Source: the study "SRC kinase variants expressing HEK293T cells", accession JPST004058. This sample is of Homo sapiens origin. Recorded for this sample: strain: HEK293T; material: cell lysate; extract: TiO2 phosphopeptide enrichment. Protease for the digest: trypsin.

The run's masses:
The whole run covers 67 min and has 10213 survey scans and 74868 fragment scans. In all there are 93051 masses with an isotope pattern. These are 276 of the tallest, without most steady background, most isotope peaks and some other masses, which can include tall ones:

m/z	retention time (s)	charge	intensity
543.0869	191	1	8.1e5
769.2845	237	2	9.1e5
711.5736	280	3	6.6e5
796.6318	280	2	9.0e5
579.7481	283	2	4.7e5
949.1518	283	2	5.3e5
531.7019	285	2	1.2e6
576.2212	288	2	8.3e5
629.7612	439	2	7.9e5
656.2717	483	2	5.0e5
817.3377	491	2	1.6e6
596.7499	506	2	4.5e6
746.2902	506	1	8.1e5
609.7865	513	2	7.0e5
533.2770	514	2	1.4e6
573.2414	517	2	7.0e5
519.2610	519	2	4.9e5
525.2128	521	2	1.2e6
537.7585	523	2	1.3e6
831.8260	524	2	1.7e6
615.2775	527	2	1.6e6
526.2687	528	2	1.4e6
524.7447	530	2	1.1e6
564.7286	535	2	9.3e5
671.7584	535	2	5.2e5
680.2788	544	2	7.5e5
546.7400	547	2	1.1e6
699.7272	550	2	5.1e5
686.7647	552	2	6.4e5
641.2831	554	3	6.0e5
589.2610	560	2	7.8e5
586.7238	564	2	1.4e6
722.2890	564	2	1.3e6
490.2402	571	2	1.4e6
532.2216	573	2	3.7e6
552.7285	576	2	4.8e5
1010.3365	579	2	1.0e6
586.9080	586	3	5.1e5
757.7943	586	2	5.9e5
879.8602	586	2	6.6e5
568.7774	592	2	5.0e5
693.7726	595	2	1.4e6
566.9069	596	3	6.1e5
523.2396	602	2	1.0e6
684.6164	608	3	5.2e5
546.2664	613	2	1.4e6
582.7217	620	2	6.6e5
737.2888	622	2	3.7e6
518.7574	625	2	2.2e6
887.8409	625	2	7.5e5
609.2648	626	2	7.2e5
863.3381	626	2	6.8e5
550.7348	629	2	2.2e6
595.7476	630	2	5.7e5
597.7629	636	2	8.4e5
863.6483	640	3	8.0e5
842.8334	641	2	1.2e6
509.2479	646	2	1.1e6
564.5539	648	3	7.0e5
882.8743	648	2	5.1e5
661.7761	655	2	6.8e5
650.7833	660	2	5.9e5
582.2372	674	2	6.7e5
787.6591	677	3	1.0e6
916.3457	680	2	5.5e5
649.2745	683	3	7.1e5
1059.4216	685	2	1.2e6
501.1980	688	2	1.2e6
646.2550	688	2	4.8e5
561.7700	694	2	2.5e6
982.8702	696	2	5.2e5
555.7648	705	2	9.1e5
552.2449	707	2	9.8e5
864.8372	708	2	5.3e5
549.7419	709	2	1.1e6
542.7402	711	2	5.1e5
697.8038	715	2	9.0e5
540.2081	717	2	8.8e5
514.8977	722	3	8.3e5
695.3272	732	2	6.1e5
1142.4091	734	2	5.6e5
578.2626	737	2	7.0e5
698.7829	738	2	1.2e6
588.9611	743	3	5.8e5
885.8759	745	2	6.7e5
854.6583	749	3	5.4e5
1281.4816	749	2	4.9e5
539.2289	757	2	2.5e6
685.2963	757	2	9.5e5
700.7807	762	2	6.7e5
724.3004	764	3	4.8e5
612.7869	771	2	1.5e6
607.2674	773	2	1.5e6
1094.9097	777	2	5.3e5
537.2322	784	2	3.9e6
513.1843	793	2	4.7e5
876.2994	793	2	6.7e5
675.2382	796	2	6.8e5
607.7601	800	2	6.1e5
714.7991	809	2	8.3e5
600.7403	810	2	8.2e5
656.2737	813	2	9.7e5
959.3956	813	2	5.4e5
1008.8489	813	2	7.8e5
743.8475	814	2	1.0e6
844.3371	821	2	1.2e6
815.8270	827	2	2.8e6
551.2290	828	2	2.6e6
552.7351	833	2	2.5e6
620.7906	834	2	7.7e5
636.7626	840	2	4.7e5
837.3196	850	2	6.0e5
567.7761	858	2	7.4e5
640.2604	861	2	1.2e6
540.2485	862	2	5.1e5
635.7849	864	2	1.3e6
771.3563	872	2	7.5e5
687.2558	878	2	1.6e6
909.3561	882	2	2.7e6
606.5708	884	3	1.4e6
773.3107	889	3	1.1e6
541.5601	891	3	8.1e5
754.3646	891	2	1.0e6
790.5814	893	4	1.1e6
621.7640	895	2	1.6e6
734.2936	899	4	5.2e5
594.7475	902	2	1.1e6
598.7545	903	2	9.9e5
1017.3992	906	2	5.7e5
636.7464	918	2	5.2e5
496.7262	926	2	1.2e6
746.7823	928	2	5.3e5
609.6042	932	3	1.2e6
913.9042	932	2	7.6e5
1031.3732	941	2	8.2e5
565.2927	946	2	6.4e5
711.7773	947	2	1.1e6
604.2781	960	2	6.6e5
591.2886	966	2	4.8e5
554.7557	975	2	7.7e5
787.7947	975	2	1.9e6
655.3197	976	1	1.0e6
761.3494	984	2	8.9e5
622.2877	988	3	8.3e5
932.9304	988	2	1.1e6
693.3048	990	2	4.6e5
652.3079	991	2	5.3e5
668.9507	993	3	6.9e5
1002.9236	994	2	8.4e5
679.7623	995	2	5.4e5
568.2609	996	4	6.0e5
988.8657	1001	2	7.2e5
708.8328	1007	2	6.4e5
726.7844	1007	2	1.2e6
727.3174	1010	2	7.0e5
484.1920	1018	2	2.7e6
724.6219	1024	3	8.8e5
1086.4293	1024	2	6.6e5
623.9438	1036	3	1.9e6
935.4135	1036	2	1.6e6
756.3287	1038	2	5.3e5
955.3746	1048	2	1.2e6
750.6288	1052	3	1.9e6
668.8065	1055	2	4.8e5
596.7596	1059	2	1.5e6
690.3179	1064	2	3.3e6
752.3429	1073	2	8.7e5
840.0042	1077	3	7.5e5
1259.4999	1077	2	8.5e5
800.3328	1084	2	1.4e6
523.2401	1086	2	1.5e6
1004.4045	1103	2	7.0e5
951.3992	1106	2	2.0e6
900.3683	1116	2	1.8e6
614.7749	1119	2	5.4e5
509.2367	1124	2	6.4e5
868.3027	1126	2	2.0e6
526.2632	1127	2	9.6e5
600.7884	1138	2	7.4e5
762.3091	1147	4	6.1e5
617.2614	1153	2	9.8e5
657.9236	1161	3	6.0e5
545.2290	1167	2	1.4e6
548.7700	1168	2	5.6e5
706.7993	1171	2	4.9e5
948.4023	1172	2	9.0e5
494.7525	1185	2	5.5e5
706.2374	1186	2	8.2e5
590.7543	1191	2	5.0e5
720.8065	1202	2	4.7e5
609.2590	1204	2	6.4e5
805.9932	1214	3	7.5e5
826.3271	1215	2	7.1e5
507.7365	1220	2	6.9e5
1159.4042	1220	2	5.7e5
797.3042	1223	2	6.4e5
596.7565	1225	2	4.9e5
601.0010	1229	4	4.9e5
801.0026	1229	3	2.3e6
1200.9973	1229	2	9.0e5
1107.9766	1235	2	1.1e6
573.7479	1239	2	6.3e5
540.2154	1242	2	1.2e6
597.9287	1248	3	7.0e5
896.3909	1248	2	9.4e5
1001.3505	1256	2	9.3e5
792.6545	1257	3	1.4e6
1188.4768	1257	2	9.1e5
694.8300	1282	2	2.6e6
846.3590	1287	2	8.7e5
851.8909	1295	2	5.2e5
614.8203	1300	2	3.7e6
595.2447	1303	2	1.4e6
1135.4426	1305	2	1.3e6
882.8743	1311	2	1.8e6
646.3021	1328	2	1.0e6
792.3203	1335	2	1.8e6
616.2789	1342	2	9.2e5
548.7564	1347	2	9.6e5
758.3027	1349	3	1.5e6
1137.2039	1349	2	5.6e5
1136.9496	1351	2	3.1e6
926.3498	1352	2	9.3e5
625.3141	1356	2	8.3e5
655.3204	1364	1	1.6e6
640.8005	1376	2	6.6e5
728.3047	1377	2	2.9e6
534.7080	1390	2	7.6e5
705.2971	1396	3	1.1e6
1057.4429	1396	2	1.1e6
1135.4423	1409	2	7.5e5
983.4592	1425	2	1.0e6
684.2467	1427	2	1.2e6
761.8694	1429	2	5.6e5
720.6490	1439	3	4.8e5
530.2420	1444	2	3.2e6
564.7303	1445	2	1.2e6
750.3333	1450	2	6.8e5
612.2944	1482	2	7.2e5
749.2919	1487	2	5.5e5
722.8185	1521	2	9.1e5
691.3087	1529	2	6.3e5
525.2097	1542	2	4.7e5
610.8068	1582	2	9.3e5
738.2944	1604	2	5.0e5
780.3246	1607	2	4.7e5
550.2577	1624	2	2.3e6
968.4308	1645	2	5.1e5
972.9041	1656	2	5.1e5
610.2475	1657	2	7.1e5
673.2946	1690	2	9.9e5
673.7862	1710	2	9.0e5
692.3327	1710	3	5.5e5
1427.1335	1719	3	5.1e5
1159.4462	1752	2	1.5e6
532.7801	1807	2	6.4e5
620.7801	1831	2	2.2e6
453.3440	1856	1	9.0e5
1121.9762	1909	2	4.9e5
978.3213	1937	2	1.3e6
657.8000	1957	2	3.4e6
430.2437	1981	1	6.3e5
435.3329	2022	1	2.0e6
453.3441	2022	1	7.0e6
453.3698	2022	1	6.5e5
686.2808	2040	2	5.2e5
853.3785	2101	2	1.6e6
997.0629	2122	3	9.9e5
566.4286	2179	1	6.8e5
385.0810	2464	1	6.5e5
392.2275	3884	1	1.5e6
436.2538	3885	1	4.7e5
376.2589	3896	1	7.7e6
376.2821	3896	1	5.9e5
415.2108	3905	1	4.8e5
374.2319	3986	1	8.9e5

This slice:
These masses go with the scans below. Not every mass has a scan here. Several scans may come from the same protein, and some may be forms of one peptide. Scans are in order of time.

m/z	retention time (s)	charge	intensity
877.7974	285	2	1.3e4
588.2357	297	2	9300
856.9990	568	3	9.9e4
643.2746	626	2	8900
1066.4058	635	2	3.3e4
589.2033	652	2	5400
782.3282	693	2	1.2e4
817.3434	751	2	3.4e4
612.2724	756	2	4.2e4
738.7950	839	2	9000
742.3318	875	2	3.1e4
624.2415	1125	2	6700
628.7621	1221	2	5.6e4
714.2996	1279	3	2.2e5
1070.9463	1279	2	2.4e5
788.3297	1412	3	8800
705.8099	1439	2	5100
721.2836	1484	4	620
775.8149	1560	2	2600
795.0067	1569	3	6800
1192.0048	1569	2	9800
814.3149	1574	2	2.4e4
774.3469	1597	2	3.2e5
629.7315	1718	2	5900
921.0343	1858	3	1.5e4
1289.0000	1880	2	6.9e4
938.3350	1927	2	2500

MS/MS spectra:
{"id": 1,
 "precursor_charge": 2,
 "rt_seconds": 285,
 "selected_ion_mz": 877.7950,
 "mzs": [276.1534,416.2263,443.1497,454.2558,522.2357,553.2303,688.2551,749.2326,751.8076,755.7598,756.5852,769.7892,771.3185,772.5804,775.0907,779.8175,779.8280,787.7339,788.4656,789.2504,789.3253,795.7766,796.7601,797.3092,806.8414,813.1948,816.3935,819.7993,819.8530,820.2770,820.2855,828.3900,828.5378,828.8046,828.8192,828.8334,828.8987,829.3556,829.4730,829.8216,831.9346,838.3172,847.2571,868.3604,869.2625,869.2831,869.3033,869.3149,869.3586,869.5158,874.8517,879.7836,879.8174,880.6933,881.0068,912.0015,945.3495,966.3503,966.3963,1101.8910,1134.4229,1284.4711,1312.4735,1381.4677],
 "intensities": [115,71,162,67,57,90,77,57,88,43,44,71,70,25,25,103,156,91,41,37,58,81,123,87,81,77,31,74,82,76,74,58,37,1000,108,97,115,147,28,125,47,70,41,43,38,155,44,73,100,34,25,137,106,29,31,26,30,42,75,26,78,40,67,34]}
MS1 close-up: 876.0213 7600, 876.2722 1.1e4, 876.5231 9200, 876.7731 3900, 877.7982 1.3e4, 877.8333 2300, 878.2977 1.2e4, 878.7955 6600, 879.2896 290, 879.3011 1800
Peptide: DEENGEDRDT(ph)AS(ph)EK, probability 99%
From: WD repeat-containing protein 43 (WDR43, Q15061)
Peak assignments: y_2 at 276.1534; y_3 at 443.1497; y_7 at 966.3503; y_11 at 1381.4677; y_12++ at 755.7598; y_13++ at 820.2770; b_7 at 789.2504; b_8 at 945.3495; y_7-H3PO4 at 868.3604; precursor-H3PO4++ at 828.8046; precursor-NH3++ at 869.2831

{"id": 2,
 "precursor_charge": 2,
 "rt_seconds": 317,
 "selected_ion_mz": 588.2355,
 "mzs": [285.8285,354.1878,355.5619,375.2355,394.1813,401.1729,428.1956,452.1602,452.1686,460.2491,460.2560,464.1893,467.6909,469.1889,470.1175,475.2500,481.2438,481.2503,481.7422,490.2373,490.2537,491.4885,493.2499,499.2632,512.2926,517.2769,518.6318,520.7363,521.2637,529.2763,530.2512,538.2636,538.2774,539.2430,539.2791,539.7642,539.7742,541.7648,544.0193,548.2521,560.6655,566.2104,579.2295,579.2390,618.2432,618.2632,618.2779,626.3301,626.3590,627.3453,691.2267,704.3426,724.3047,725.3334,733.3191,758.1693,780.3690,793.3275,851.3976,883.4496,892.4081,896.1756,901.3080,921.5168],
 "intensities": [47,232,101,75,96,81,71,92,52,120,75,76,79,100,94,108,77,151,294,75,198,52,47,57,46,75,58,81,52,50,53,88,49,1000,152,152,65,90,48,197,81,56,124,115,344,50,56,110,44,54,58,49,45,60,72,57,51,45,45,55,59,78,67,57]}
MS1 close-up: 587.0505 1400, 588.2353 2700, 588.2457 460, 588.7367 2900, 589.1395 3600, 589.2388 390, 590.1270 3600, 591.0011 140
Peptide: AVS(ph)GGS(ph)PERR, probability 60%
From: Coiled-coil domain-containing protein 120 (CCDC120, Q96HB5), if the peptide is right
Peak assignments: y_3 at 460.2560; y_5 at 724.3047; b_5 at 452.1602; y_5-H3PO4 at 626.3301; precursor-H3PO4++ at 539.2430; precursor-H2O++ at 579.2295

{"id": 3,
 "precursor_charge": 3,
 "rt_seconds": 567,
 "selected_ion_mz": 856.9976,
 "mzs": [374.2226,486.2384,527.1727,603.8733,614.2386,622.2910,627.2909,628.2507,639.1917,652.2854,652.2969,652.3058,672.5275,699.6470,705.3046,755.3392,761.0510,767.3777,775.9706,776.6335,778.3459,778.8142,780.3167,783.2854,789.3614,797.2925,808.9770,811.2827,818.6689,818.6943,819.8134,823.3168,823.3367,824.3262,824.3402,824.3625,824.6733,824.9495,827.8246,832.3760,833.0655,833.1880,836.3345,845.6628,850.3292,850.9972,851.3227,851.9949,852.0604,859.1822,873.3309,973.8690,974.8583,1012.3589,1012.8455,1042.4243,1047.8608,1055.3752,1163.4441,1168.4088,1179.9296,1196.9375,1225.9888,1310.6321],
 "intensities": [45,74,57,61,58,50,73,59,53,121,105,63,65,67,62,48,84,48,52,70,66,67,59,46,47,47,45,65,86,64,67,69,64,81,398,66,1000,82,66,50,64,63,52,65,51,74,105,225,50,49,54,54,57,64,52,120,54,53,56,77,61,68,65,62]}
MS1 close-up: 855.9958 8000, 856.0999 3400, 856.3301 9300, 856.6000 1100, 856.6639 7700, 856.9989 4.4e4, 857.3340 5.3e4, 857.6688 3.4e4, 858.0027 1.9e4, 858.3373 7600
Peptide: NEEDEGHSNSS(ph)PRHS(ph)EAATAQR, probability 55%; or NEEDEGHSNSS(ph)PRHSEAAT(ph)AQR, probability 15%; or NEEDEGHSNS(ph)SPRHS(ph)EAATAQR, probability 10%
From: Heterogeneous nuclear ribonucleoprotein D0 (HNRNPD, Q14103), if the peptide is right
Peak assignments for the leading candidate: y_11++ at 652.2969; y_14++ at 836.3345; y_20++ at 1163.4441; y_20+++ at 775.9706; b_7 at 811.2827; b_9 at 1012.3589; b_18++ at 1047.8608; y_14-NH3++ at 827.8246; b_11-H3PO4 at 1168.4088; a_7 at 783.2854; precursor-H3PO4+++ at 824.3402; precursor-H2O+++ at 850.9972; precursor-NH3+++ at 851.3227; precursor-H3PO4+++ M+1 at 824.6733

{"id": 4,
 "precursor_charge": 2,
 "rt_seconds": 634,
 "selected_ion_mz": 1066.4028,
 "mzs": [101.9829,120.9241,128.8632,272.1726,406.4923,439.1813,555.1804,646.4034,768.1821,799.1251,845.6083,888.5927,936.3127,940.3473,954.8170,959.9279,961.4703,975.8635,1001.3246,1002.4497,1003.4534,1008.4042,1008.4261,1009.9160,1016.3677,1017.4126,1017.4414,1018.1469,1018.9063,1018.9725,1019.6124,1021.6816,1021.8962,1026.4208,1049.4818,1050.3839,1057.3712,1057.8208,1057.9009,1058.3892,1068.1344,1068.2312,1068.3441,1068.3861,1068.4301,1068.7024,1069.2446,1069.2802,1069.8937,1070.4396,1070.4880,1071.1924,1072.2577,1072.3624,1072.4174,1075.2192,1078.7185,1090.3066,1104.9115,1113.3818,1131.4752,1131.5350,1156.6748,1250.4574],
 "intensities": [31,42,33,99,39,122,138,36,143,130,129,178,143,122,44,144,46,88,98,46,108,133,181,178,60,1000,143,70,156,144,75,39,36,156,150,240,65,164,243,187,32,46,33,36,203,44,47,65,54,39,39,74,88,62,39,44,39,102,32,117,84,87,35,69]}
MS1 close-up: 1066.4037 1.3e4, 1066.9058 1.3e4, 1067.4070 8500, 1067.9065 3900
Peptide: IDASKNEEDEGHS(ph)NSS(ph)PR, probability 30%; or IDASKNEEDEGHSNS(ph)S(ph)PR, probability 25%
From: Heterogeneous nuclear ribonucleoprotein D0 (HNRNPD, Q14103), if the peptide is right
Peak assignments for the leading candidate: y_2 at 272.1726; y_8 at 1001.3246; b_9 at 1002.4497; b_10 at 1131.4752; precursor-H3PO4++ at 1017.4126; precursor-NH3++ at 1057.9009

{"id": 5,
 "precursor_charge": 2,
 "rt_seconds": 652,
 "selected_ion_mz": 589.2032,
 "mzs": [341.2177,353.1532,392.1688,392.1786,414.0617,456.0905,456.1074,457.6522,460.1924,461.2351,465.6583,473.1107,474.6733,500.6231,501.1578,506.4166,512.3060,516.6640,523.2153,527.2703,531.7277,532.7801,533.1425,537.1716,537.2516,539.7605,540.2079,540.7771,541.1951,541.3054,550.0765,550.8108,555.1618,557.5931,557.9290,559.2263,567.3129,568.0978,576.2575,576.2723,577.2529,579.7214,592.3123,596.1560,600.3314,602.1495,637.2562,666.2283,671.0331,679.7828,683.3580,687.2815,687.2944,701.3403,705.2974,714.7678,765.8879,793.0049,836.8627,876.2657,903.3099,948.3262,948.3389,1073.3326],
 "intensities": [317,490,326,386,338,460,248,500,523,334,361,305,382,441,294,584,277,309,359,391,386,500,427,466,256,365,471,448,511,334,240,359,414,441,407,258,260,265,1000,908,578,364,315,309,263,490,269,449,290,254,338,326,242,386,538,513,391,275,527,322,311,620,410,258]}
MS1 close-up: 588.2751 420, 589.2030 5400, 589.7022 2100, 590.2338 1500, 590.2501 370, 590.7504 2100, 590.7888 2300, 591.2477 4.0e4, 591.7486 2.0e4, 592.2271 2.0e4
Peptide: NDY(ph)EPSC(cam)GR, probability 99%
From: Bromodomain and WD repeat-containing protein 3 (BRWD3, Q6RI45)
Peak assignments: y_3 at 392.1688; y_5 at 576.2575; y_6 at 705.2974; y_6++ at 353.1532; y_7 at 948.3262; y_7++ at 474.6733; b_3 at 473.1107; b_4 at 602.1495; y_5-NH3 at 559.2263; y_6-H2O at 687.2815; y_7-H2O++ at 465.6583; precursor-H3PO4++ at 540.2079

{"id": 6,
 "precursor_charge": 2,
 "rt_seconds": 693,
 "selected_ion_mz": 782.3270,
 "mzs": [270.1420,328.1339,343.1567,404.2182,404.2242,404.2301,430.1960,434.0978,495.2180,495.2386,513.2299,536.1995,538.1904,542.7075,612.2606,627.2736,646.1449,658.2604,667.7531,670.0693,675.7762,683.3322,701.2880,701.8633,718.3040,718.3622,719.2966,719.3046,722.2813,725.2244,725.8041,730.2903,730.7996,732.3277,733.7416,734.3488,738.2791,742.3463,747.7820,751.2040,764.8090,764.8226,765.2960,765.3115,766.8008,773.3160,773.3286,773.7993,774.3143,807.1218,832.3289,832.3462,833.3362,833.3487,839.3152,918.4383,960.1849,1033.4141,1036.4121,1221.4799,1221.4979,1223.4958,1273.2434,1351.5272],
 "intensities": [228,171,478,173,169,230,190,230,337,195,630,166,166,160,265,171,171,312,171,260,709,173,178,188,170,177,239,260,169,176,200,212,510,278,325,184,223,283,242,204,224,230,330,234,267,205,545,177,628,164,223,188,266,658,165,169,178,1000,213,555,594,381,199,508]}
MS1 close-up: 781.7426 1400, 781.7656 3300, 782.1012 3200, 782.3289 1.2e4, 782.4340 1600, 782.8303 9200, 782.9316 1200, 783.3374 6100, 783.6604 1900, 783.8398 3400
Peptide: NVESTNSNAY(ph)TQR, probability 95%; or NVESTNSNAYT(ph)QR, probability 5%
From: Leucine zipper protein 1 (LUZP1, Q86V48)
Peak assignments for the leading candidate: y_3 at 404.2242; y_5 at 718.3040; y_6 at 832.3289; y_8 at 1033.4141; y_10 at 1221.4979; y_11++ at 675.7762; b_3 at 343.1567; b_4 at 430.1960; b_7 at 732.3277; b_5-H2O at 513.2299; b_6-H2O at 627.2736; precursor-H2O++ at 773.3160; precursor-NH3++ at 773.7993

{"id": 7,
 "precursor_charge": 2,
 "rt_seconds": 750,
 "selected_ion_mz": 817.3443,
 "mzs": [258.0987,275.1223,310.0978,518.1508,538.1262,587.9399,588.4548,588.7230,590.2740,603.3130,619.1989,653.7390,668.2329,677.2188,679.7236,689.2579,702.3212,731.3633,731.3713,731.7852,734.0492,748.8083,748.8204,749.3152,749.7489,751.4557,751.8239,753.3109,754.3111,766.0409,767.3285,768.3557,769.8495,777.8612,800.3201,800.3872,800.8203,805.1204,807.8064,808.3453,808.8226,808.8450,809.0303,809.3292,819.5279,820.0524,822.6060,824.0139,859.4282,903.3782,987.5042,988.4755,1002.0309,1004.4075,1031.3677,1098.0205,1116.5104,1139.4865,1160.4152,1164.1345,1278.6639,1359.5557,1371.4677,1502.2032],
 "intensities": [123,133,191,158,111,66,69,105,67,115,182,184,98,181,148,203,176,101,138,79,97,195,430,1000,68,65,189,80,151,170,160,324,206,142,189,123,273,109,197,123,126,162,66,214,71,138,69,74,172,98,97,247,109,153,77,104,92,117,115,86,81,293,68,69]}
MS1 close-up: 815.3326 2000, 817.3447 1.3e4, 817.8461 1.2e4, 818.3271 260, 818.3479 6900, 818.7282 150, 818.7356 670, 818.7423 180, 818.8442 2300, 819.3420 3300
Peptide: HHY(ph)EQQQEDLAR, probability 99%
From: Chromodomain-helicase-DNA-binding protein 4 (CHD4, Q14839) (or a close relative)
Peak assignments: y_5 at 603.3130; y_6 at 731.3713; y_7 at 859.4282; y_8 at 987.5042; y_9 at 1116.5104; y_10 at 1359.5557; y_11++ at 748.8083; b_2 at 275.1223; b_3 at 518.1508; b_7 at 1031.3677; b_8 at 1160.4152; precursor-H3PO4++ at 768.3557; precursor-H2O++ at 808.3453; precursor-NH3++ at 808.8226; precursor-H2O++ M+1 at 808.8450; precursor-NH3++ M+1 at 809.3292

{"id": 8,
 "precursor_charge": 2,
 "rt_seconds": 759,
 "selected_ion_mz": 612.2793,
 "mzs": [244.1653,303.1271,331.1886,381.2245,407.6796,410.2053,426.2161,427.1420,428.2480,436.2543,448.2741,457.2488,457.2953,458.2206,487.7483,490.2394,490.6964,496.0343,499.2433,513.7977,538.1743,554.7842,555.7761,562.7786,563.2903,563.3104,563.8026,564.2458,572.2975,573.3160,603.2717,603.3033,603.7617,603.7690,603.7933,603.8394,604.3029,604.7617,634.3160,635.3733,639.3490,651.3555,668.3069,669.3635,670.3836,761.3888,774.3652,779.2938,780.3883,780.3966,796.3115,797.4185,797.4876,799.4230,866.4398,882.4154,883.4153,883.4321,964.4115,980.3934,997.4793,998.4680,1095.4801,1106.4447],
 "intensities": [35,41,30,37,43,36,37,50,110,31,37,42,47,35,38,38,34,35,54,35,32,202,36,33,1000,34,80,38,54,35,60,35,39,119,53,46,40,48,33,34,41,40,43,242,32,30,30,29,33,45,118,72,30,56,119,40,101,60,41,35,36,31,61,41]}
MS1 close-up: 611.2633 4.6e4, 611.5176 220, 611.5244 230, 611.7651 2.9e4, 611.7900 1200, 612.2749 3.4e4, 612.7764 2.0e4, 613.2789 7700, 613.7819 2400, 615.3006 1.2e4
Peptide: KMS(ph)QPGSPSPK, probability 99%
From: Chromodomain-helicase-DNA-binding protein 4 (CHD4, Q14839)
Peak assignments: y_2 at 244.1653; y_4 at 428.2480; y_6 at 572.2975; y_7 at 669.3635; y_8 at 797.4185; y_9 at 964.4115; b_3 at 427.1420; b_7 at 796.3115; b_9 at 980.3934; b_9++ at 490.6964; y_7-H2O at 651.3555; y_8-NH3 at 780.3883; y_9-H3PO4 at 866.4398; y_10-H3PO4 at 997.4793; y_10-H3PO4++ at 499.2433; b_4-NH3 at 538.1743; b_7-NH3 at 779.2938; b_9-H3PO4 at 882.4154; b_10-H3PO4++ at 490.2394; precursor-H3PO4++ at 563.2903; precursor-H2O++ at 603.2717; precursor-NH3++ at 603.7617

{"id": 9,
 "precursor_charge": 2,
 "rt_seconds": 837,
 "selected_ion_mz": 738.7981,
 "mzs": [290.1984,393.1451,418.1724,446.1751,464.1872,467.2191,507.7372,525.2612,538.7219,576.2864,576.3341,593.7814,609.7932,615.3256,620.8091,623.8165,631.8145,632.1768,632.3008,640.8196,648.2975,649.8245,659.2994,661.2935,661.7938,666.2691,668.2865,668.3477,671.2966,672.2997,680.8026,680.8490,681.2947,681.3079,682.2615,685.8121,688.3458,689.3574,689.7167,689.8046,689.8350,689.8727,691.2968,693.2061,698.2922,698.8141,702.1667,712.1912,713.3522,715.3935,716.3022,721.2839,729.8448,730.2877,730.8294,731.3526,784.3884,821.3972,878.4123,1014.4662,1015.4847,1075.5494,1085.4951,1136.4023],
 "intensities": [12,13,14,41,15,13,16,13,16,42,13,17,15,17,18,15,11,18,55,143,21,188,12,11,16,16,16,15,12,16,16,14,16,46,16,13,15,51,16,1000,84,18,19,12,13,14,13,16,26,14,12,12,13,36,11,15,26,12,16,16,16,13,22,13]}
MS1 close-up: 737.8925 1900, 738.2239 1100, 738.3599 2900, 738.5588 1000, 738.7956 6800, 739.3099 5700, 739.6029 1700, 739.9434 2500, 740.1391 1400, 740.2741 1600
Peptide: S(ph)RS(ph)TTAHSWQR, probability 35%; or S(ph)RSTT(ph)AHSWQR, probability 25%; or S(ph)RST(ph)TAHSWQR, probability 15%; or SRS(ph)TT(ph)AHSWQR, probability 5%
From: G patch domain-containing protein 8 (GPATCH8, Q9UKJ3)
Peak assignments for the leading candidate: y_4 at 576.2864; y_5 at 713.3522; y_6 at 784.3884; b_5 at 693.2061; b_6-H3PO4 at 666.2691; b_9-H3PO4++ at 538.7219; precursor-H3PO4++ at 689.8046; precursor-NH3++ at 730.2877

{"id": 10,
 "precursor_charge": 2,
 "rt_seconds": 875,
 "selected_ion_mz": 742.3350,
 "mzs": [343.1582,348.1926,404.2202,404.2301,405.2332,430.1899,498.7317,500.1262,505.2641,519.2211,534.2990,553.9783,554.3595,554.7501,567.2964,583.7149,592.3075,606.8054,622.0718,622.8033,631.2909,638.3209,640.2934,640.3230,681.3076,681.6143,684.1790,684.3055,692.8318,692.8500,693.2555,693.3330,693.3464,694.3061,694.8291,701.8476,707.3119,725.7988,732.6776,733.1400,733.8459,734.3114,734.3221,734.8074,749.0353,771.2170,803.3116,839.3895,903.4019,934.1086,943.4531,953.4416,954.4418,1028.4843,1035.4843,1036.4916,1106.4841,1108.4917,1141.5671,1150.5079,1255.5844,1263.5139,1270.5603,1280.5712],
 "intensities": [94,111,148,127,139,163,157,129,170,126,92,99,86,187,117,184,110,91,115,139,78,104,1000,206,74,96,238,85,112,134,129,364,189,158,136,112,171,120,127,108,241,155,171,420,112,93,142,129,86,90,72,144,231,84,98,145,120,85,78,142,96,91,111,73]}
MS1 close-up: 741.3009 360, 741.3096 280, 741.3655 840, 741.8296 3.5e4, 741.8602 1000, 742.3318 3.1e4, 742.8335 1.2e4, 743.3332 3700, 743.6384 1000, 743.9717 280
Compared with scan 6, the neutral mass is about 79.98 Da lighter. Recurring here: that scan's b_3, b_4 and y_3. Moved by the same mass: scan 6's y_5 to 638.3209, y_8 to 953.4416.
Peptide: NVESTNSNAYTQR, probability 90%
From: Leucine zipper protein 1 (LUZP1, Q86V48)
Peak assignments: y_3 at 404.2301; y_4 at 567.2964; y_5 at 638.3209; y_7 at 839.3895; y_8 at 953.4416; y_11 at 1270.5603; b_3 at 343.1582; b_4 at 430.1899; y_9-H2O at 1036.4916

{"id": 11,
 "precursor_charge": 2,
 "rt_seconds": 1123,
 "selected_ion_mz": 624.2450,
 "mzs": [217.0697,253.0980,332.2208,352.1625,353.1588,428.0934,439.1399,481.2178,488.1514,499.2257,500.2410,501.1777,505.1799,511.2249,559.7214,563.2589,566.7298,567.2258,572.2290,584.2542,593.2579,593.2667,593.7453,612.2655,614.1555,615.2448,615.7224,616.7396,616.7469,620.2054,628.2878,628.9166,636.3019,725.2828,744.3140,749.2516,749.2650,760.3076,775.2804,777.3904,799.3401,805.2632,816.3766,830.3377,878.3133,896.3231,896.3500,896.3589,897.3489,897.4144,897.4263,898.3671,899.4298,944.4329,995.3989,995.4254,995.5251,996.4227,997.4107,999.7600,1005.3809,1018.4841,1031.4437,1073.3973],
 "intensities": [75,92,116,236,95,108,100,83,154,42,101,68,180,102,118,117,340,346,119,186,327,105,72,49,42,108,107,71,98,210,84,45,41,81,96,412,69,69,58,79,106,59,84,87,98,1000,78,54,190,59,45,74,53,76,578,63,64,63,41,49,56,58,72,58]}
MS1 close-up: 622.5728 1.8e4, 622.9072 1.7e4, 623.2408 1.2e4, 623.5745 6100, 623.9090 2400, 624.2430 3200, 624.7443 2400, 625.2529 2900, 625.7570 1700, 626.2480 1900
Peptide: DHVFEDSY(ph)R, probability 99%
From: E3 ubiquitin-protein ligase HUWE1 (HUWE1, Q7Z6Z7)
Peak assignments: y_3 at 505.1799; y_4 at 620.2054; y_5 at 749.2516; y_6 at 896.3231; y_7 at 995.3989; y_8++ at 566.7298; b_2 at 253.0980; b_3 at 352.1625; b_4 at 499.2257; b_7 at 830.3377; y_3-NH3 at 488.1514; y_6-H2O at 878.3133; b_4-H2O at 481.2178; b_6-H2O at 725.2828; precursor-H2O++ at 615.2448; precursor-NH3++ at 615.7224

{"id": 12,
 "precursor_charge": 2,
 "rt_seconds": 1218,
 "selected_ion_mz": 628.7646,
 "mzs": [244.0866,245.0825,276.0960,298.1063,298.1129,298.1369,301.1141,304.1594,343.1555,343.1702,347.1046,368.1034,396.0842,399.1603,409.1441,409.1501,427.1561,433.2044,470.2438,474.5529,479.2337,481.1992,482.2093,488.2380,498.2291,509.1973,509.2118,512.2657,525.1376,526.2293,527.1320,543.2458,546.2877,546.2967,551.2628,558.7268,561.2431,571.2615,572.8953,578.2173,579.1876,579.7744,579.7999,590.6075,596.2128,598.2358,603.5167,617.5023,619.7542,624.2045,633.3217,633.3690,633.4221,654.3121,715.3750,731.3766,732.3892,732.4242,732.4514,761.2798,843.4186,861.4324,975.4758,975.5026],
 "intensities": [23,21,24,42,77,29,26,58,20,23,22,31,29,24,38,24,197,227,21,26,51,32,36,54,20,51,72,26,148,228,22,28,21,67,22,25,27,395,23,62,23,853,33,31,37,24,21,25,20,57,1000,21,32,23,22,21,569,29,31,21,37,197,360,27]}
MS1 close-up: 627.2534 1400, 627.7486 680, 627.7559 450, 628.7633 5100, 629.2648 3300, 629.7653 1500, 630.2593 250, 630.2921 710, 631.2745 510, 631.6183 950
Peptide: S(ph)GGNEVSIEER, probability 99%
From: WD repeat-containing protein 43 (WDR43, Q15061)
Peak assignments: y_2 at 304.1594; y_3 at 433.2044; y_4 at 546.2877; y_5 at 633.3217; y_6 at 732.3892; y_7 at 861.4324; y_8 at 975.4758; y_8++ at 488.2380; b_5 at 525.1376; b_6 at 624.2045; y_7-H2O at 843.4186; y_8-H2O++ at 479.2337; b_4-H3PO4 at 298.1129; b_5-H3PO4 at 427.1561; b_6-H3PO4 at 526.2293; precursor-H3PO4++ at 579.7744; precursor-H2O++ at 619.7542; GNE internal at 301.1141

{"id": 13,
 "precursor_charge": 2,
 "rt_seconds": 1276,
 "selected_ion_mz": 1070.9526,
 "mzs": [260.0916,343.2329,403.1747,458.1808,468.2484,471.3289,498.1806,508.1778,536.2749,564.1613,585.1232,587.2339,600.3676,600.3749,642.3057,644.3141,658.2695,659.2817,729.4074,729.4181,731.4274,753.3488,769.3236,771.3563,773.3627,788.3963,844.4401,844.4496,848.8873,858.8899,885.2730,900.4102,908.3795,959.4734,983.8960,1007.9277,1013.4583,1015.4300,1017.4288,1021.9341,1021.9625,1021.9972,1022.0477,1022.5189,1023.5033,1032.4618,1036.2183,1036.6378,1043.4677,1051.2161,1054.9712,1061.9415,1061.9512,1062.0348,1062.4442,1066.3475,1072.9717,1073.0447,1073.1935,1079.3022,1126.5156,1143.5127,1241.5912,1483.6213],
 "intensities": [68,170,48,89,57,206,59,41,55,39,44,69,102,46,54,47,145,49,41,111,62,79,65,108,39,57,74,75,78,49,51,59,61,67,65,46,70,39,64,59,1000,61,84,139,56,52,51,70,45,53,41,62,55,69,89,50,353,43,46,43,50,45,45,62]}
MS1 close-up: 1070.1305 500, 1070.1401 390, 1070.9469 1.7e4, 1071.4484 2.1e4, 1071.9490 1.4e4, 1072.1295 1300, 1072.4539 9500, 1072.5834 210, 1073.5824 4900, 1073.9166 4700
Peptide: GAAEEAELEDS(ph)DDEEKPVK, probability 99%
From: Tuftelin-interacting protein 11 (TFIP11, Q9UBB9)
Peak assignments: y_3 at 343.2329; y_4 at 471.3289; y_5 at 600.3749; y_6 at 729.4181; y_7 at 844.4401; y_8 at 959.4734; y_12 at 1483.6213; b_5 at 458.1808; b_7 at 658.2695; b_8 at 771.3563; b_9 at 900.4102; b_10 at 1015.4300; y_10-H3PO4 at 1143.5127; b_8-H2O at 753.3488; precursor-H3PO4++ at 1021.9625; precursor-H2O++ at 1061.9415; precursor-NH3++ at 1062.4442

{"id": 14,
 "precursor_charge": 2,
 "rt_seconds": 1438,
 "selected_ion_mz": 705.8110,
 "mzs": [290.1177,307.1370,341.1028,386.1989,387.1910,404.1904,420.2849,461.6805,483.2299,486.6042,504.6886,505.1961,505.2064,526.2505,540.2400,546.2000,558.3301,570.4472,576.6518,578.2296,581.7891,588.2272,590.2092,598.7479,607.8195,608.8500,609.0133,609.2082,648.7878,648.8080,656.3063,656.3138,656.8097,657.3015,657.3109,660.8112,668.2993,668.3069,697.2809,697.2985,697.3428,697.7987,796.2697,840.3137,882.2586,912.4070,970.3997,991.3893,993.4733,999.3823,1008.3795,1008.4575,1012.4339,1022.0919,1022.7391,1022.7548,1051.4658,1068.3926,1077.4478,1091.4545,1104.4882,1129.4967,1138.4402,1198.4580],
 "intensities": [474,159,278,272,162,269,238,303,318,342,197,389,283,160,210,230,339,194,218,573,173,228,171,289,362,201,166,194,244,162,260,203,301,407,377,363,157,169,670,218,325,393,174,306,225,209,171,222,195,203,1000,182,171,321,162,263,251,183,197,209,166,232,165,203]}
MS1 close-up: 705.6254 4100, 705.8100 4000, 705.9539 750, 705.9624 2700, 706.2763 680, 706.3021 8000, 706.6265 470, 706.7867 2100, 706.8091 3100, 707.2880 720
Peptide: YRVEY(ph)EALC(cam)K, probability 90%
From: Intraflagellar transport protein 20 homolog (IFT20, Q8IY31)
Peak assignments: y_8 at 1091.4545; b_7 at 991.3893; b_8 at 1104.4882; y_2-NH3 at 290.1177; precursor-H3PO4++ at 656.8097; precursor-NH3++ at 697.2985; precursor-H3PO4++ M+1 at 657.3109

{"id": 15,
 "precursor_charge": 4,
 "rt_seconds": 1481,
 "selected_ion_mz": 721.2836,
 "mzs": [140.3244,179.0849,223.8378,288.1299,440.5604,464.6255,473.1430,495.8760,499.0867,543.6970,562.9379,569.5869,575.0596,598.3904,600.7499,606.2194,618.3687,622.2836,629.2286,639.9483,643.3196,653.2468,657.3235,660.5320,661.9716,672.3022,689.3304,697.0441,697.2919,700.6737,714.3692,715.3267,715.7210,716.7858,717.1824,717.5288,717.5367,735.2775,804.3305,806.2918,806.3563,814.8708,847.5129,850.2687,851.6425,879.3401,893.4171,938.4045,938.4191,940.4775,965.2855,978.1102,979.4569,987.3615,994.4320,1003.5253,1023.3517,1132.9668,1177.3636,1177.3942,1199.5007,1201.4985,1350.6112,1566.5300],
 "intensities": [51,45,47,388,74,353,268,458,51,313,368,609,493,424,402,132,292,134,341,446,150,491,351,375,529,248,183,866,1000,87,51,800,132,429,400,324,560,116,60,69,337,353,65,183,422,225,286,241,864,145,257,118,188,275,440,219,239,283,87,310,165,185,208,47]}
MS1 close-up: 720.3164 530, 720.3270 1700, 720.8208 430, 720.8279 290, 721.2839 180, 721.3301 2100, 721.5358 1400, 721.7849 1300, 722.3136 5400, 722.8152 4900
Peptide: FT(ph)GSFDDDPDPHRDPY(ph)GEEVDRR, probability 75%; or FTGS(ph)FDDDPDPHRDPY(ph)GEEVDRR, probability 15%
From: Protein transport protein Sec16A (SEC16A, O15027)
Peak assignments for the leading candidate: y_9++ at 600.7499; y_15+++ at 639.9483; b_4 at 473.1430; b_7 at 850.2687; b_8 at 965.2855; b_10 at 1177.3636; y_5-NH3 at 657.3235; b_3-H3PO4 at 288.1299; precursor-H2O++++ at 716.7858

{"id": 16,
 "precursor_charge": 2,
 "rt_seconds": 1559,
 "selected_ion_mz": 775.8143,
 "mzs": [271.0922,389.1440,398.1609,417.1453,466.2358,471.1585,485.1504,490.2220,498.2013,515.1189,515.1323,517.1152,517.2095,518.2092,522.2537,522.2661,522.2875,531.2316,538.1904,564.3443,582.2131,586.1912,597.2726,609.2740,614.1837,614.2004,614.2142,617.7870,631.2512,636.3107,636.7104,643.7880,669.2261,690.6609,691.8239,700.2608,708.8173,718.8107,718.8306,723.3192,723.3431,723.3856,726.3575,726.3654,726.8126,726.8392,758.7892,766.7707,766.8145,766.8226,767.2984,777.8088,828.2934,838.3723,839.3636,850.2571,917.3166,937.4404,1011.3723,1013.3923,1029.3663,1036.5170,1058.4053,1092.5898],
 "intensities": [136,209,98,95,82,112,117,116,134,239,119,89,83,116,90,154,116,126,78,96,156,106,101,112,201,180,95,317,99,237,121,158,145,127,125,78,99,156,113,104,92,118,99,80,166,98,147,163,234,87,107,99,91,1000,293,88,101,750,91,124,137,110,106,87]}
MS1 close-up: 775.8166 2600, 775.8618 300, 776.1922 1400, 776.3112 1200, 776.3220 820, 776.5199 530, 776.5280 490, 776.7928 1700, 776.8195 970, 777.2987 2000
Peptide: MSS(ph)EVVDSNPYSR, probability 65%; or MS(ph)SEVVDSNPYSR, probability 30%
From: Ubiquitin-like modifier-activating enzyme 5 (UBA5, Q9GZZ9)
Peak assignments for the leading candidate: y_4 at 522.2661; y_5 at 636.3107; y_6 at 723.3431; y_7 at 838.3723; y_8 at 937.4404; y_9 at 1036.5170; b_4 at 515.1189; b_5 at 614.1837; b_7 at 828.2934; b_9 at 1029.3663; y_11-H3PO4++ at 617.7870; b_4-H3PO4 at 417.1453; a_5 at 586.1912; precursor-H3PO4++ at 726.8126; precursor-H2O++ at 766.8145; precursor-NH3++ at 767.2984

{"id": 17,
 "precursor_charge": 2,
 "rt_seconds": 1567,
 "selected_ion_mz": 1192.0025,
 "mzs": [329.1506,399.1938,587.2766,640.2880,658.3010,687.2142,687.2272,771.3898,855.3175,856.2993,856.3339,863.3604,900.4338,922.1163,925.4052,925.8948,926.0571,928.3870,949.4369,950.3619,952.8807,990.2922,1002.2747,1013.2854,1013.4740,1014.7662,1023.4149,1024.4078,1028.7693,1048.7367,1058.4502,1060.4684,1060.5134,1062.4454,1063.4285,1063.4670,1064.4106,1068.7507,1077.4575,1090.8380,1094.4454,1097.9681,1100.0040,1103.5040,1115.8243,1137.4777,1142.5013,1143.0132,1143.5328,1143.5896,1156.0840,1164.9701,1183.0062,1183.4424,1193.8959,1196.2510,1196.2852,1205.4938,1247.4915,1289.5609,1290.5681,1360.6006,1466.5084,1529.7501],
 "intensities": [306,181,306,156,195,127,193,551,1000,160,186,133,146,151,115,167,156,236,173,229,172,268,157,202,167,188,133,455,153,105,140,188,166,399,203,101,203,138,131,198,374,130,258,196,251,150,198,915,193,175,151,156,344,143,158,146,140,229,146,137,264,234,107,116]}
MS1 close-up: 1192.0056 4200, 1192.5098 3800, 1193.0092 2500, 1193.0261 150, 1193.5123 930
Peptide: STAPETAIEC(cam)TQAPAPAS(ph)EDEK, probability 99%
From: Chromodomain-helicase-DNA-binding protein 4 (CHD4, Q14839)
Peak assignments: y_5 at 687.2272; y_7 at 855.3175; y_9 at 1023.4149; y_10 at 1094.4454; y_15++ at 863.3604; y_19++ at 1062.4454; y_20++ at 1097.9681; b_6 at 587.2766; b_7 at 658.3010; b_8 at 771.3898; b_9 at 900.4338; b_10 at 1060.4684; b_12 at 1289.5609; b_13 at 1360.6006; y_11-NH3 at 1205.4938; y_19-H3PO4++ at 1013.4740; b_7-H2O at 640.2880; precursor-H3PO4++ at 1143.0132; precursor-H2O++ at 1183.0062

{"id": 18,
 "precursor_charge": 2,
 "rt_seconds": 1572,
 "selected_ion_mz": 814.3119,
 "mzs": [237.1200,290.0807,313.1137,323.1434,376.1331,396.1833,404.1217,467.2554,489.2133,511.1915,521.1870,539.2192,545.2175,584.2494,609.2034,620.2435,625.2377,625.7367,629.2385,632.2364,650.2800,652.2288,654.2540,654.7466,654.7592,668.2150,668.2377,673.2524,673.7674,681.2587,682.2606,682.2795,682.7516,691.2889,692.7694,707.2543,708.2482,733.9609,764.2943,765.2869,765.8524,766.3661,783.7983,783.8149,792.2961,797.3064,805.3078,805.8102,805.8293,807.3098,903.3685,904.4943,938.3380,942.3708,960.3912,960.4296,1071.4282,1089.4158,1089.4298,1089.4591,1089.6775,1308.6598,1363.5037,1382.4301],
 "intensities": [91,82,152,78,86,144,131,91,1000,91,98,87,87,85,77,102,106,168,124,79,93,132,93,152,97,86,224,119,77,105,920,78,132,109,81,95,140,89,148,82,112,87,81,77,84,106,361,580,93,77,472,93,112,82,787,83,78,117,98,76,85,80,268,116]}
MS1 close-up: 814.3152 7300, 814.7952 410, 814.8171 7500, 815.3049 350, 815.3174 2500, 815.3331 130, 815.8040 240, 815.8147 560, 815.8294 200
Peptide: TYGGC(cam)EGPDAMY(ph)VK, probability 99%
From: Elongin-C (ELOC, Q15369)
Peak assignments: y_3 at 489.2133; y_4 at 620.2435; y_5 at 691.2889; y_7 at 903.3685; y_8 at 960.3912; y_9 at 1089.4298; y_9++ at 545.2175; y_10++ at 625.2377; y_12 at 1363.5037; y_12++ at 682.2606; b_6 at 668.2377; b_12 at 1382.4301; y_8-H2O at 942.3708; y_9-H2O at 1071.4282; y_12-H2O++ at 673.2524; b_5-H2O at 521.1870; b_7-H2O at 707.2543; a_2 at 237.1200; precursor-H2O++ at 805.3078; precursor-NH3++ at 805.8102; C(cam)E internal at 290.0807; GGC(cam)E internal at 404.1217

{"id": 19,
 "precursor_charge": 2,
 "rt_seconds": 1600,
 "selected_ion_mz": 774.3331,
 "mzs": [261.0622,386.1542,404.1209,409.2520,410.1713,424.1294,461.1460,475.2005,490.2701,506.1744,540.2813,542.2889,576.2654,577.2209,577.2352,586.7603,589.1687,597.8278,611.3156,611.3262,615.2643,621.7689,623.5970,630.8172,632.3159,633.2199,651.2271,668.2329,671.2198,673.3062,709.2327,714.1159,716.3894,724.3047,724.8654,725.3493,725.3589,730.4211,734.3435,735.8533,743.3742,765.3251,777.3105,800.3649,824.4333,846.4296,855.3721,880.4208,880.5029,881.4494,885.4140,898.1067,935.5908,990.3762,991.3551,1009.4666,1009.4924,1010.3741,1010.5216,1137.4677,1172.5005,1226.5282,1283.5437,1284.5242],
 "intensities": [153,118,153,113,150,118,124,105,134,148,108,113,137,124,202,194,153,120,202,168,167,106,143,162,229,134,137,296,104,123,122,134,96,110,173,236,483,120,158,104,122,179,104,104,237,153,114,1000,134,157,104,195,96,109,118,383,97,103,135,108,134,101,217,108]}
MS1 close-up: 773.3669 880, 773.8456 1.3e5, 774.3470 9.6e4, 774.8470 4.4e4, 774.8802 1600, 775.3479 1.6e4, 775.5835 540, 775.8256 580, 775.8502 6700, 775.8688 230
Against scan 18, the neutral mass is about 79.96 Da lighter. Shared peaks include scan 18's b_6. Shifted by that mass: scan 18's y_3 to 409.2520, y_4 to 540.2813, y_5 to 611.3262, y_8 to 880.4208, y_9 to 1009.4666.
Peptide: TYGGC(cam)EGPDAMYVK, probability 99%
From: Elongin-C (ELOC, Q15369)
Peak assignments: y_3 at 409.2520; y_4 at 540.2813; y_5 at 611.3262; y_8 at 880.4208; y_9 at 1009.4666; y_11 at 1226.5282; y_12 at 1283.5437; b_6 at 668.2329; b_10-H2O at 990.3762; precursor-H2O++ at 765.3251; GGC(cam)E internal at 404.1209

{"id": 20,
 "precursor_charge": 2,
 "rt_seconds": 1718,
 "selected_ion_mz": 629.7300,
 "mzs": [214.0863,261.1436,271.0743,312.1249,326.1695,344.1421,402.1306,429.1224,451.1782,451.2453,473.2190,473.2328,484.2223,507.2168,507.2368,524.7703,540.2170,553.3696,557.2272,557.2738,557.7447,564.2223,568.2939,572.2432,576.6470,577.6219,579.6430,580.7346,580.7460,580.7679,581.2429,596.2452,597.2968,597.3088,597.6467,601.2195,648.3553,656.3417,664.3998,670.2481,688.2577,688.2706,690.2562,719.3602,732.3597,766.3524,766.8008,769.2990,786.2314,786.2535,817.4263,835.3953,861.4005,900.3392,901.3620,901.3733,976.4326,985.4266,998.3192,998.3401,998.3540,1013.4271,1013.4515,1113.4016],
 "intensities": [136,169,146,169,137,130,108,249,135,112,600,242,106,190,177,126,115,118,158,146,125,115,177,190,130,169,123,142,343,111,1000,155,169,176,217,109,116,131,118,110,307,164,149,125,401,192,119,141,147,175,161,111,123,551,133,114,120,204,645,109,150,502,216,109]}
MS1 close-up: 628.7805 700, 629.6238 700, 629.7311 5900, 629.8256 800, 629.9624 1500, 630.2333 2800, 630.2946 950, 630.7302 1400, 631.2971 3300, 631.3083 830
Peptide: S(ph)DDEKMPDLE, probability 99%
From: Prostaglandin E synthase 3 (PTGES3, Q15185)
Peak assignments: y_2 at 261.1436; y_4 at 473.2190; y_6 at 732.3597; y_7 at 861.4005; y_8 at 976.4326; b_6 at 786.2314; b_8 at 998.3192; b_4-H3PO4 at 429.1224; b_5-H3PO4 at 557.2272; b_6-H3PO4 at 688.2577; b_8-H3PO4 at 900.3392; b_9-H3PO4 at 1013.4271; b_9-H3PO4++ at 507.2168; precursor-H3PO4++ at 580.7460; PDL internal at 326.1695

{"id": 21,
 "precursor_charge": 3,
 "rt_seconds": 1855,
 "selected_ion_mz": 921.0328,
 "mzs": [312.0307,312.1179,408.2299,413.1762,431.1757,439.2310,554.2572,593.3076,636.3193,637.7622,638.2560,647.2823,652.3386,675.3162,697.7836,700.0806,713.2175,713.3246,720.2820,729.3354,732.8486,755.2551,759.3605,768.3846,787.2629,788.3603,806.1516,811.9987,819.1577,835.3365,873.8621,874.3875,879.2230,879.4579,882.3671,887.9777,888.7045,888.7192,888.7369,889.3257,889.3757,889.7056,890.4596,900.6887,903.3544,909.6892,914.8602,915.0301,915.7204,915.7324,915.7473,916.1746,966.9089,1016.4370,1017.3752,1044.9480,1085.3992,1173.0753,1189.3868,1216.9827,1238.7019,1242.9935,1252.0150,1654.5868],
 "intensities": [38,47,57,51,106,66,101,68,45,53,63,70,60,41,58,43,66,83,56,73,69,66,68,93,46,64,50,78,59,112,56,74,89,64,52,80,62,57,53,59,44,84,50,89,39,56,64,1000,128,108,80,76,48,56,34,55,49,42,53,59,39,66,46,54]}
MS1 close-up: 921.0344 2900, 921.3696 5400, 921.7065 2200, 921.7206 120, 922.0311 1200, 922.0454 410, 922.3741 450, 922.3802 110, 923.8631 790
Peptide: EEATY(ph)GVWAERDS(ph)DDERPSFGGK, probability 80%
From: Tuftelin-interacting protein 11 (TFIP11, Q9UBB9), if the peptide is right
Peak assignments: y_4 at 408.2299; y_8++ at 439.2310; y_10++ at 554.2572; y_11++ at 637.7622; y_21++ at 1252.0150; b_4 at 431.1757; b_13 at 1654.5868; b_17++ at 1085.3992; y_21-H2O++ at 1242.9935; b_3-H2O at 312.1179; b_6-H2O at 713.2175; precursor-H2O+++ at 915.0301

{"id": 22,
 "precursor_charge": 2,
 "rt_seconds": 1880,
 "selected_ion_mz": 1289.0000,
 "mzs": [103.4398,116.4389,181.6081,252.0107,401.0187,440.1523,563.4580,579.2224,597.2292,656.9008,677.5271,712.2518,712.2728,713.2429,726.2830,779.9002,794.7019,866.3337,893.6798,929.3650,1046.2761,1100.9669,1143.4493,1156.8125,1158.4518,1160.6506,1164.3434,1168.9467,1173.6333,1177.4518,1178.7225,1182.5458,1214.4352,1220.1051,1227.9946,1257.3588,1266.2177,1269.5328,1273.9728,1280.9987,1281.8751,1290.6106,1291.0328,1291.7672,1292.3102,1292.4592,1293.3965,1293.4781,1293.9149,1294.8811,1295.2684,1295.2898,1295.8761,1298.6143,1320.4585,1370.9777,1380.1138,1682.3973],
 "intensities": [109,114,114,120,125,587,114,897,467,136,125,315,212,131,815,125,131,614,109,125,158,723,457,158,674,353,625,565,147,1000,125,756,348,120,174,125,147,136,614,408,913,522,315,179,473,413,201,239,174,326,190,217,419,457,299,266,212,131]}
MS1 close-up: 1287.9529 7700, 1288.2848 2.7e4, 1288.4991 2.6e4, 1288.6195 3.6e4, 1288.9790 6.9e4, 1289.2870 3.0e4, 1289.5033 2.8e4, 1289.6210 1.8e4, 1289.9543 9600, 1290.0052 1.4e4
Peptide: no confident match

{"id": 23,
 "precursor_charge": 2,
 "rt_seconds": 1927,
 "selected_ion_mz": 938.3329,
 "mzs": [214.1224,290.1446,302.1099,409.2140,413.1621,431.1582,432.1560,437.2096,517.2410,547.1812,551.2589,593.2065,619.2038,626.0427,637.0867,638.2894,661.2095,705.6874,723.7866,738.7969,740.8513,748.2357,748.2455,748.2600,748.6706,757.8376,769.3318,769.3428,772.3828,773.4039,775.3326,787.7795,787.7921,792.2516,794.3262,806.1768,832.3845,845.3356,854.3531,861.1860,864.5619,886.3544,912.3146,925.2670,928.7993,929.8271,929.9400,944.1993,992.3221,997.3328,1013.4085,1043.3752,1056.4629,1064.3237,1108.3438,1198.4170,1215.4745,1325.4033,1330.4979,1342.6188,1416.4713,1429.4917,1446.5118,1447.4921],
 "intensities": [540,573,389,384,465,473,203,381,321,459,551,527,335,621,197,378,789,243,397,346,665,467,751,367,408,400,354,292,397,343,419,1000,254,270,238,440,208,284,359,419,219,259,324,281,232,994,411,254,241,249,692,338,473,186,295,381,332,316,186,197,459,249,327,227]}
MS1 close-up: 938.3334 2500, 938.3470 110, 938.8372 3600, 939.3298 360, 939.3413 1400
Peptide: DWEDDSDEDMSNFDR, probability 99%
From: Prostaglandin E synthase 3 (PTGES3, Q15185)
Peak assignments: y_2 at 290.1446; y_3 at 437.2096; y_4 at 551.2589; y_5 at 638.2894; y_6 at 769.3318; y_8 at 1013.4085; y_10 at 1215.4745; y_11 at 1330.4979; y_13++ at 787.7795; b_2 at 302.1099; b_3 at 431.1582; b_5 at 661.2095; b_6 at 748.2455; b_8 at 992.3221; b_11 at 1325.4033; y_10-NH3 at 1198.4170; precursor-NH3++ at 929.8271

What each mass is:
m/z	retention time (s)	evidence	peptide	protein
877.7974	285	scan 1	DEENGEDRDT(ph)AS(ph)EK	WDR43
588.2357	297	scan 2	AVS(ph)GGS(ph)PERR (uncertain)	CCDC120, if the peptide is right
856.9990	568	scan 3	NEEDEGHSNSS(ph)PRHS(ph)EAATAQR (uncertain)	HNRNPD, if the peptide is right
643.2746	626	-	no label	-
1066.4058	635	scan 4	IDASKNEEDEGHS(ph)NSS(ph)PR (only a guess)	HNRNPD, if the peptide is right
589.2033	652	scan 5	NDY(ph)EPSC(cam)GR	BRWD3
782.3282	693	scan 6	NVESTNSNAY(ph)TQR (site uncertain)	LUZP1
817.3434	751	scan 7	HHY(ph)EQQQEDLAR	CHD4 (or a close relative)
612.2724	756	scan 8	KMS(ph)QPGSPSPK	CHD4
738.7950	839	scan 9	S(ph)RS(ph)TTAHSWQR (site uncertain)	GPATCH8
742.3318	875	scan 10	NVESTNSNAYTQR	LUZP1
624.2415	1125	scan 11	DHVFEDSY(ph)R	HUWE1
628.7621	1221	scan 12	S(ph)GGNEVSIEER	WDR43
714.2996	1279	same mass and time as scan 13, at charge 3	GAAEEAELEDS(ph)DDEEKPVK	TFIP11
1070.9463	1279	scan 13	GAAEEAELEDS(ph)DDEEKPVK	TFIP11
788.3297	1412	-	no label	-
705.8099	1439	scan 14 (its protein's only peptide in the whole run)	YRVEY(ph)EALC(cam)K	IFT20 (rests on one peptide)
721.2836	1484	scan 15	FT(ph)GSFDDDPDPHRDPY(ph)GEEVDRR (site uncertain)	SEC16A
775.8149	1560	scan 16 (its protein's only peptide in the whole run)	MSS(ph)EVVDSNPYSR (site uncertain)	UBA5 (rests on one peptide)
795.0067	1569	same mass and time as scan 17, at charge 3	STAPETAIEC(cam)TQAPAPAS(ph)EDEK	CHD4
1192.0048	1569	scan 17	STAPETAIEC(cam)TQAPAPAS(ph)EDEK	CHD4
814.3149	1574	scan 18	TYGGC(cam)EGPDAMY(ph)VK	ELOC
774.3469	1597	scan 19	TYGGC(cam)EGPDAMYVK	ELOC
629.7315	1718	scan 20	S(ph)DDEKMPDLE	PTGES3
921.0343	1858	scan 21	EEATY(ph)GVWAERDS(ph)DDERPSFGGK (uncertain)	TFIP11, if the peptide is right
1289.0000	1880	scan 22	no label	-
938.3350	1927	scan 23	DWEDDSDEDMSNFDR	PTGES3

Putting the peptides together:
- Scans 1 and 12: 2 peptides of WD repeat-containing protein 43 (WDR43, Q15061). These scans cover residues 431-441 and 647-660 of its 677 residues.
- Scans 7, 8 and 17: 3 peptides of Chromodomain-helicase-DNA-binding protein 4 (CHD4, Q14839). These scans cover residues 1320-1331, 1529-1539 and 1585-1606 of its 1912 residues. 1 of the peptides could also come from a close relative.
- Scans 20 and 23: 2 peptides of Prostaglandin E synthase 3 (PTGES3, Q15185). These scans cover residues 108-122 and 151-160 of its 160 residues.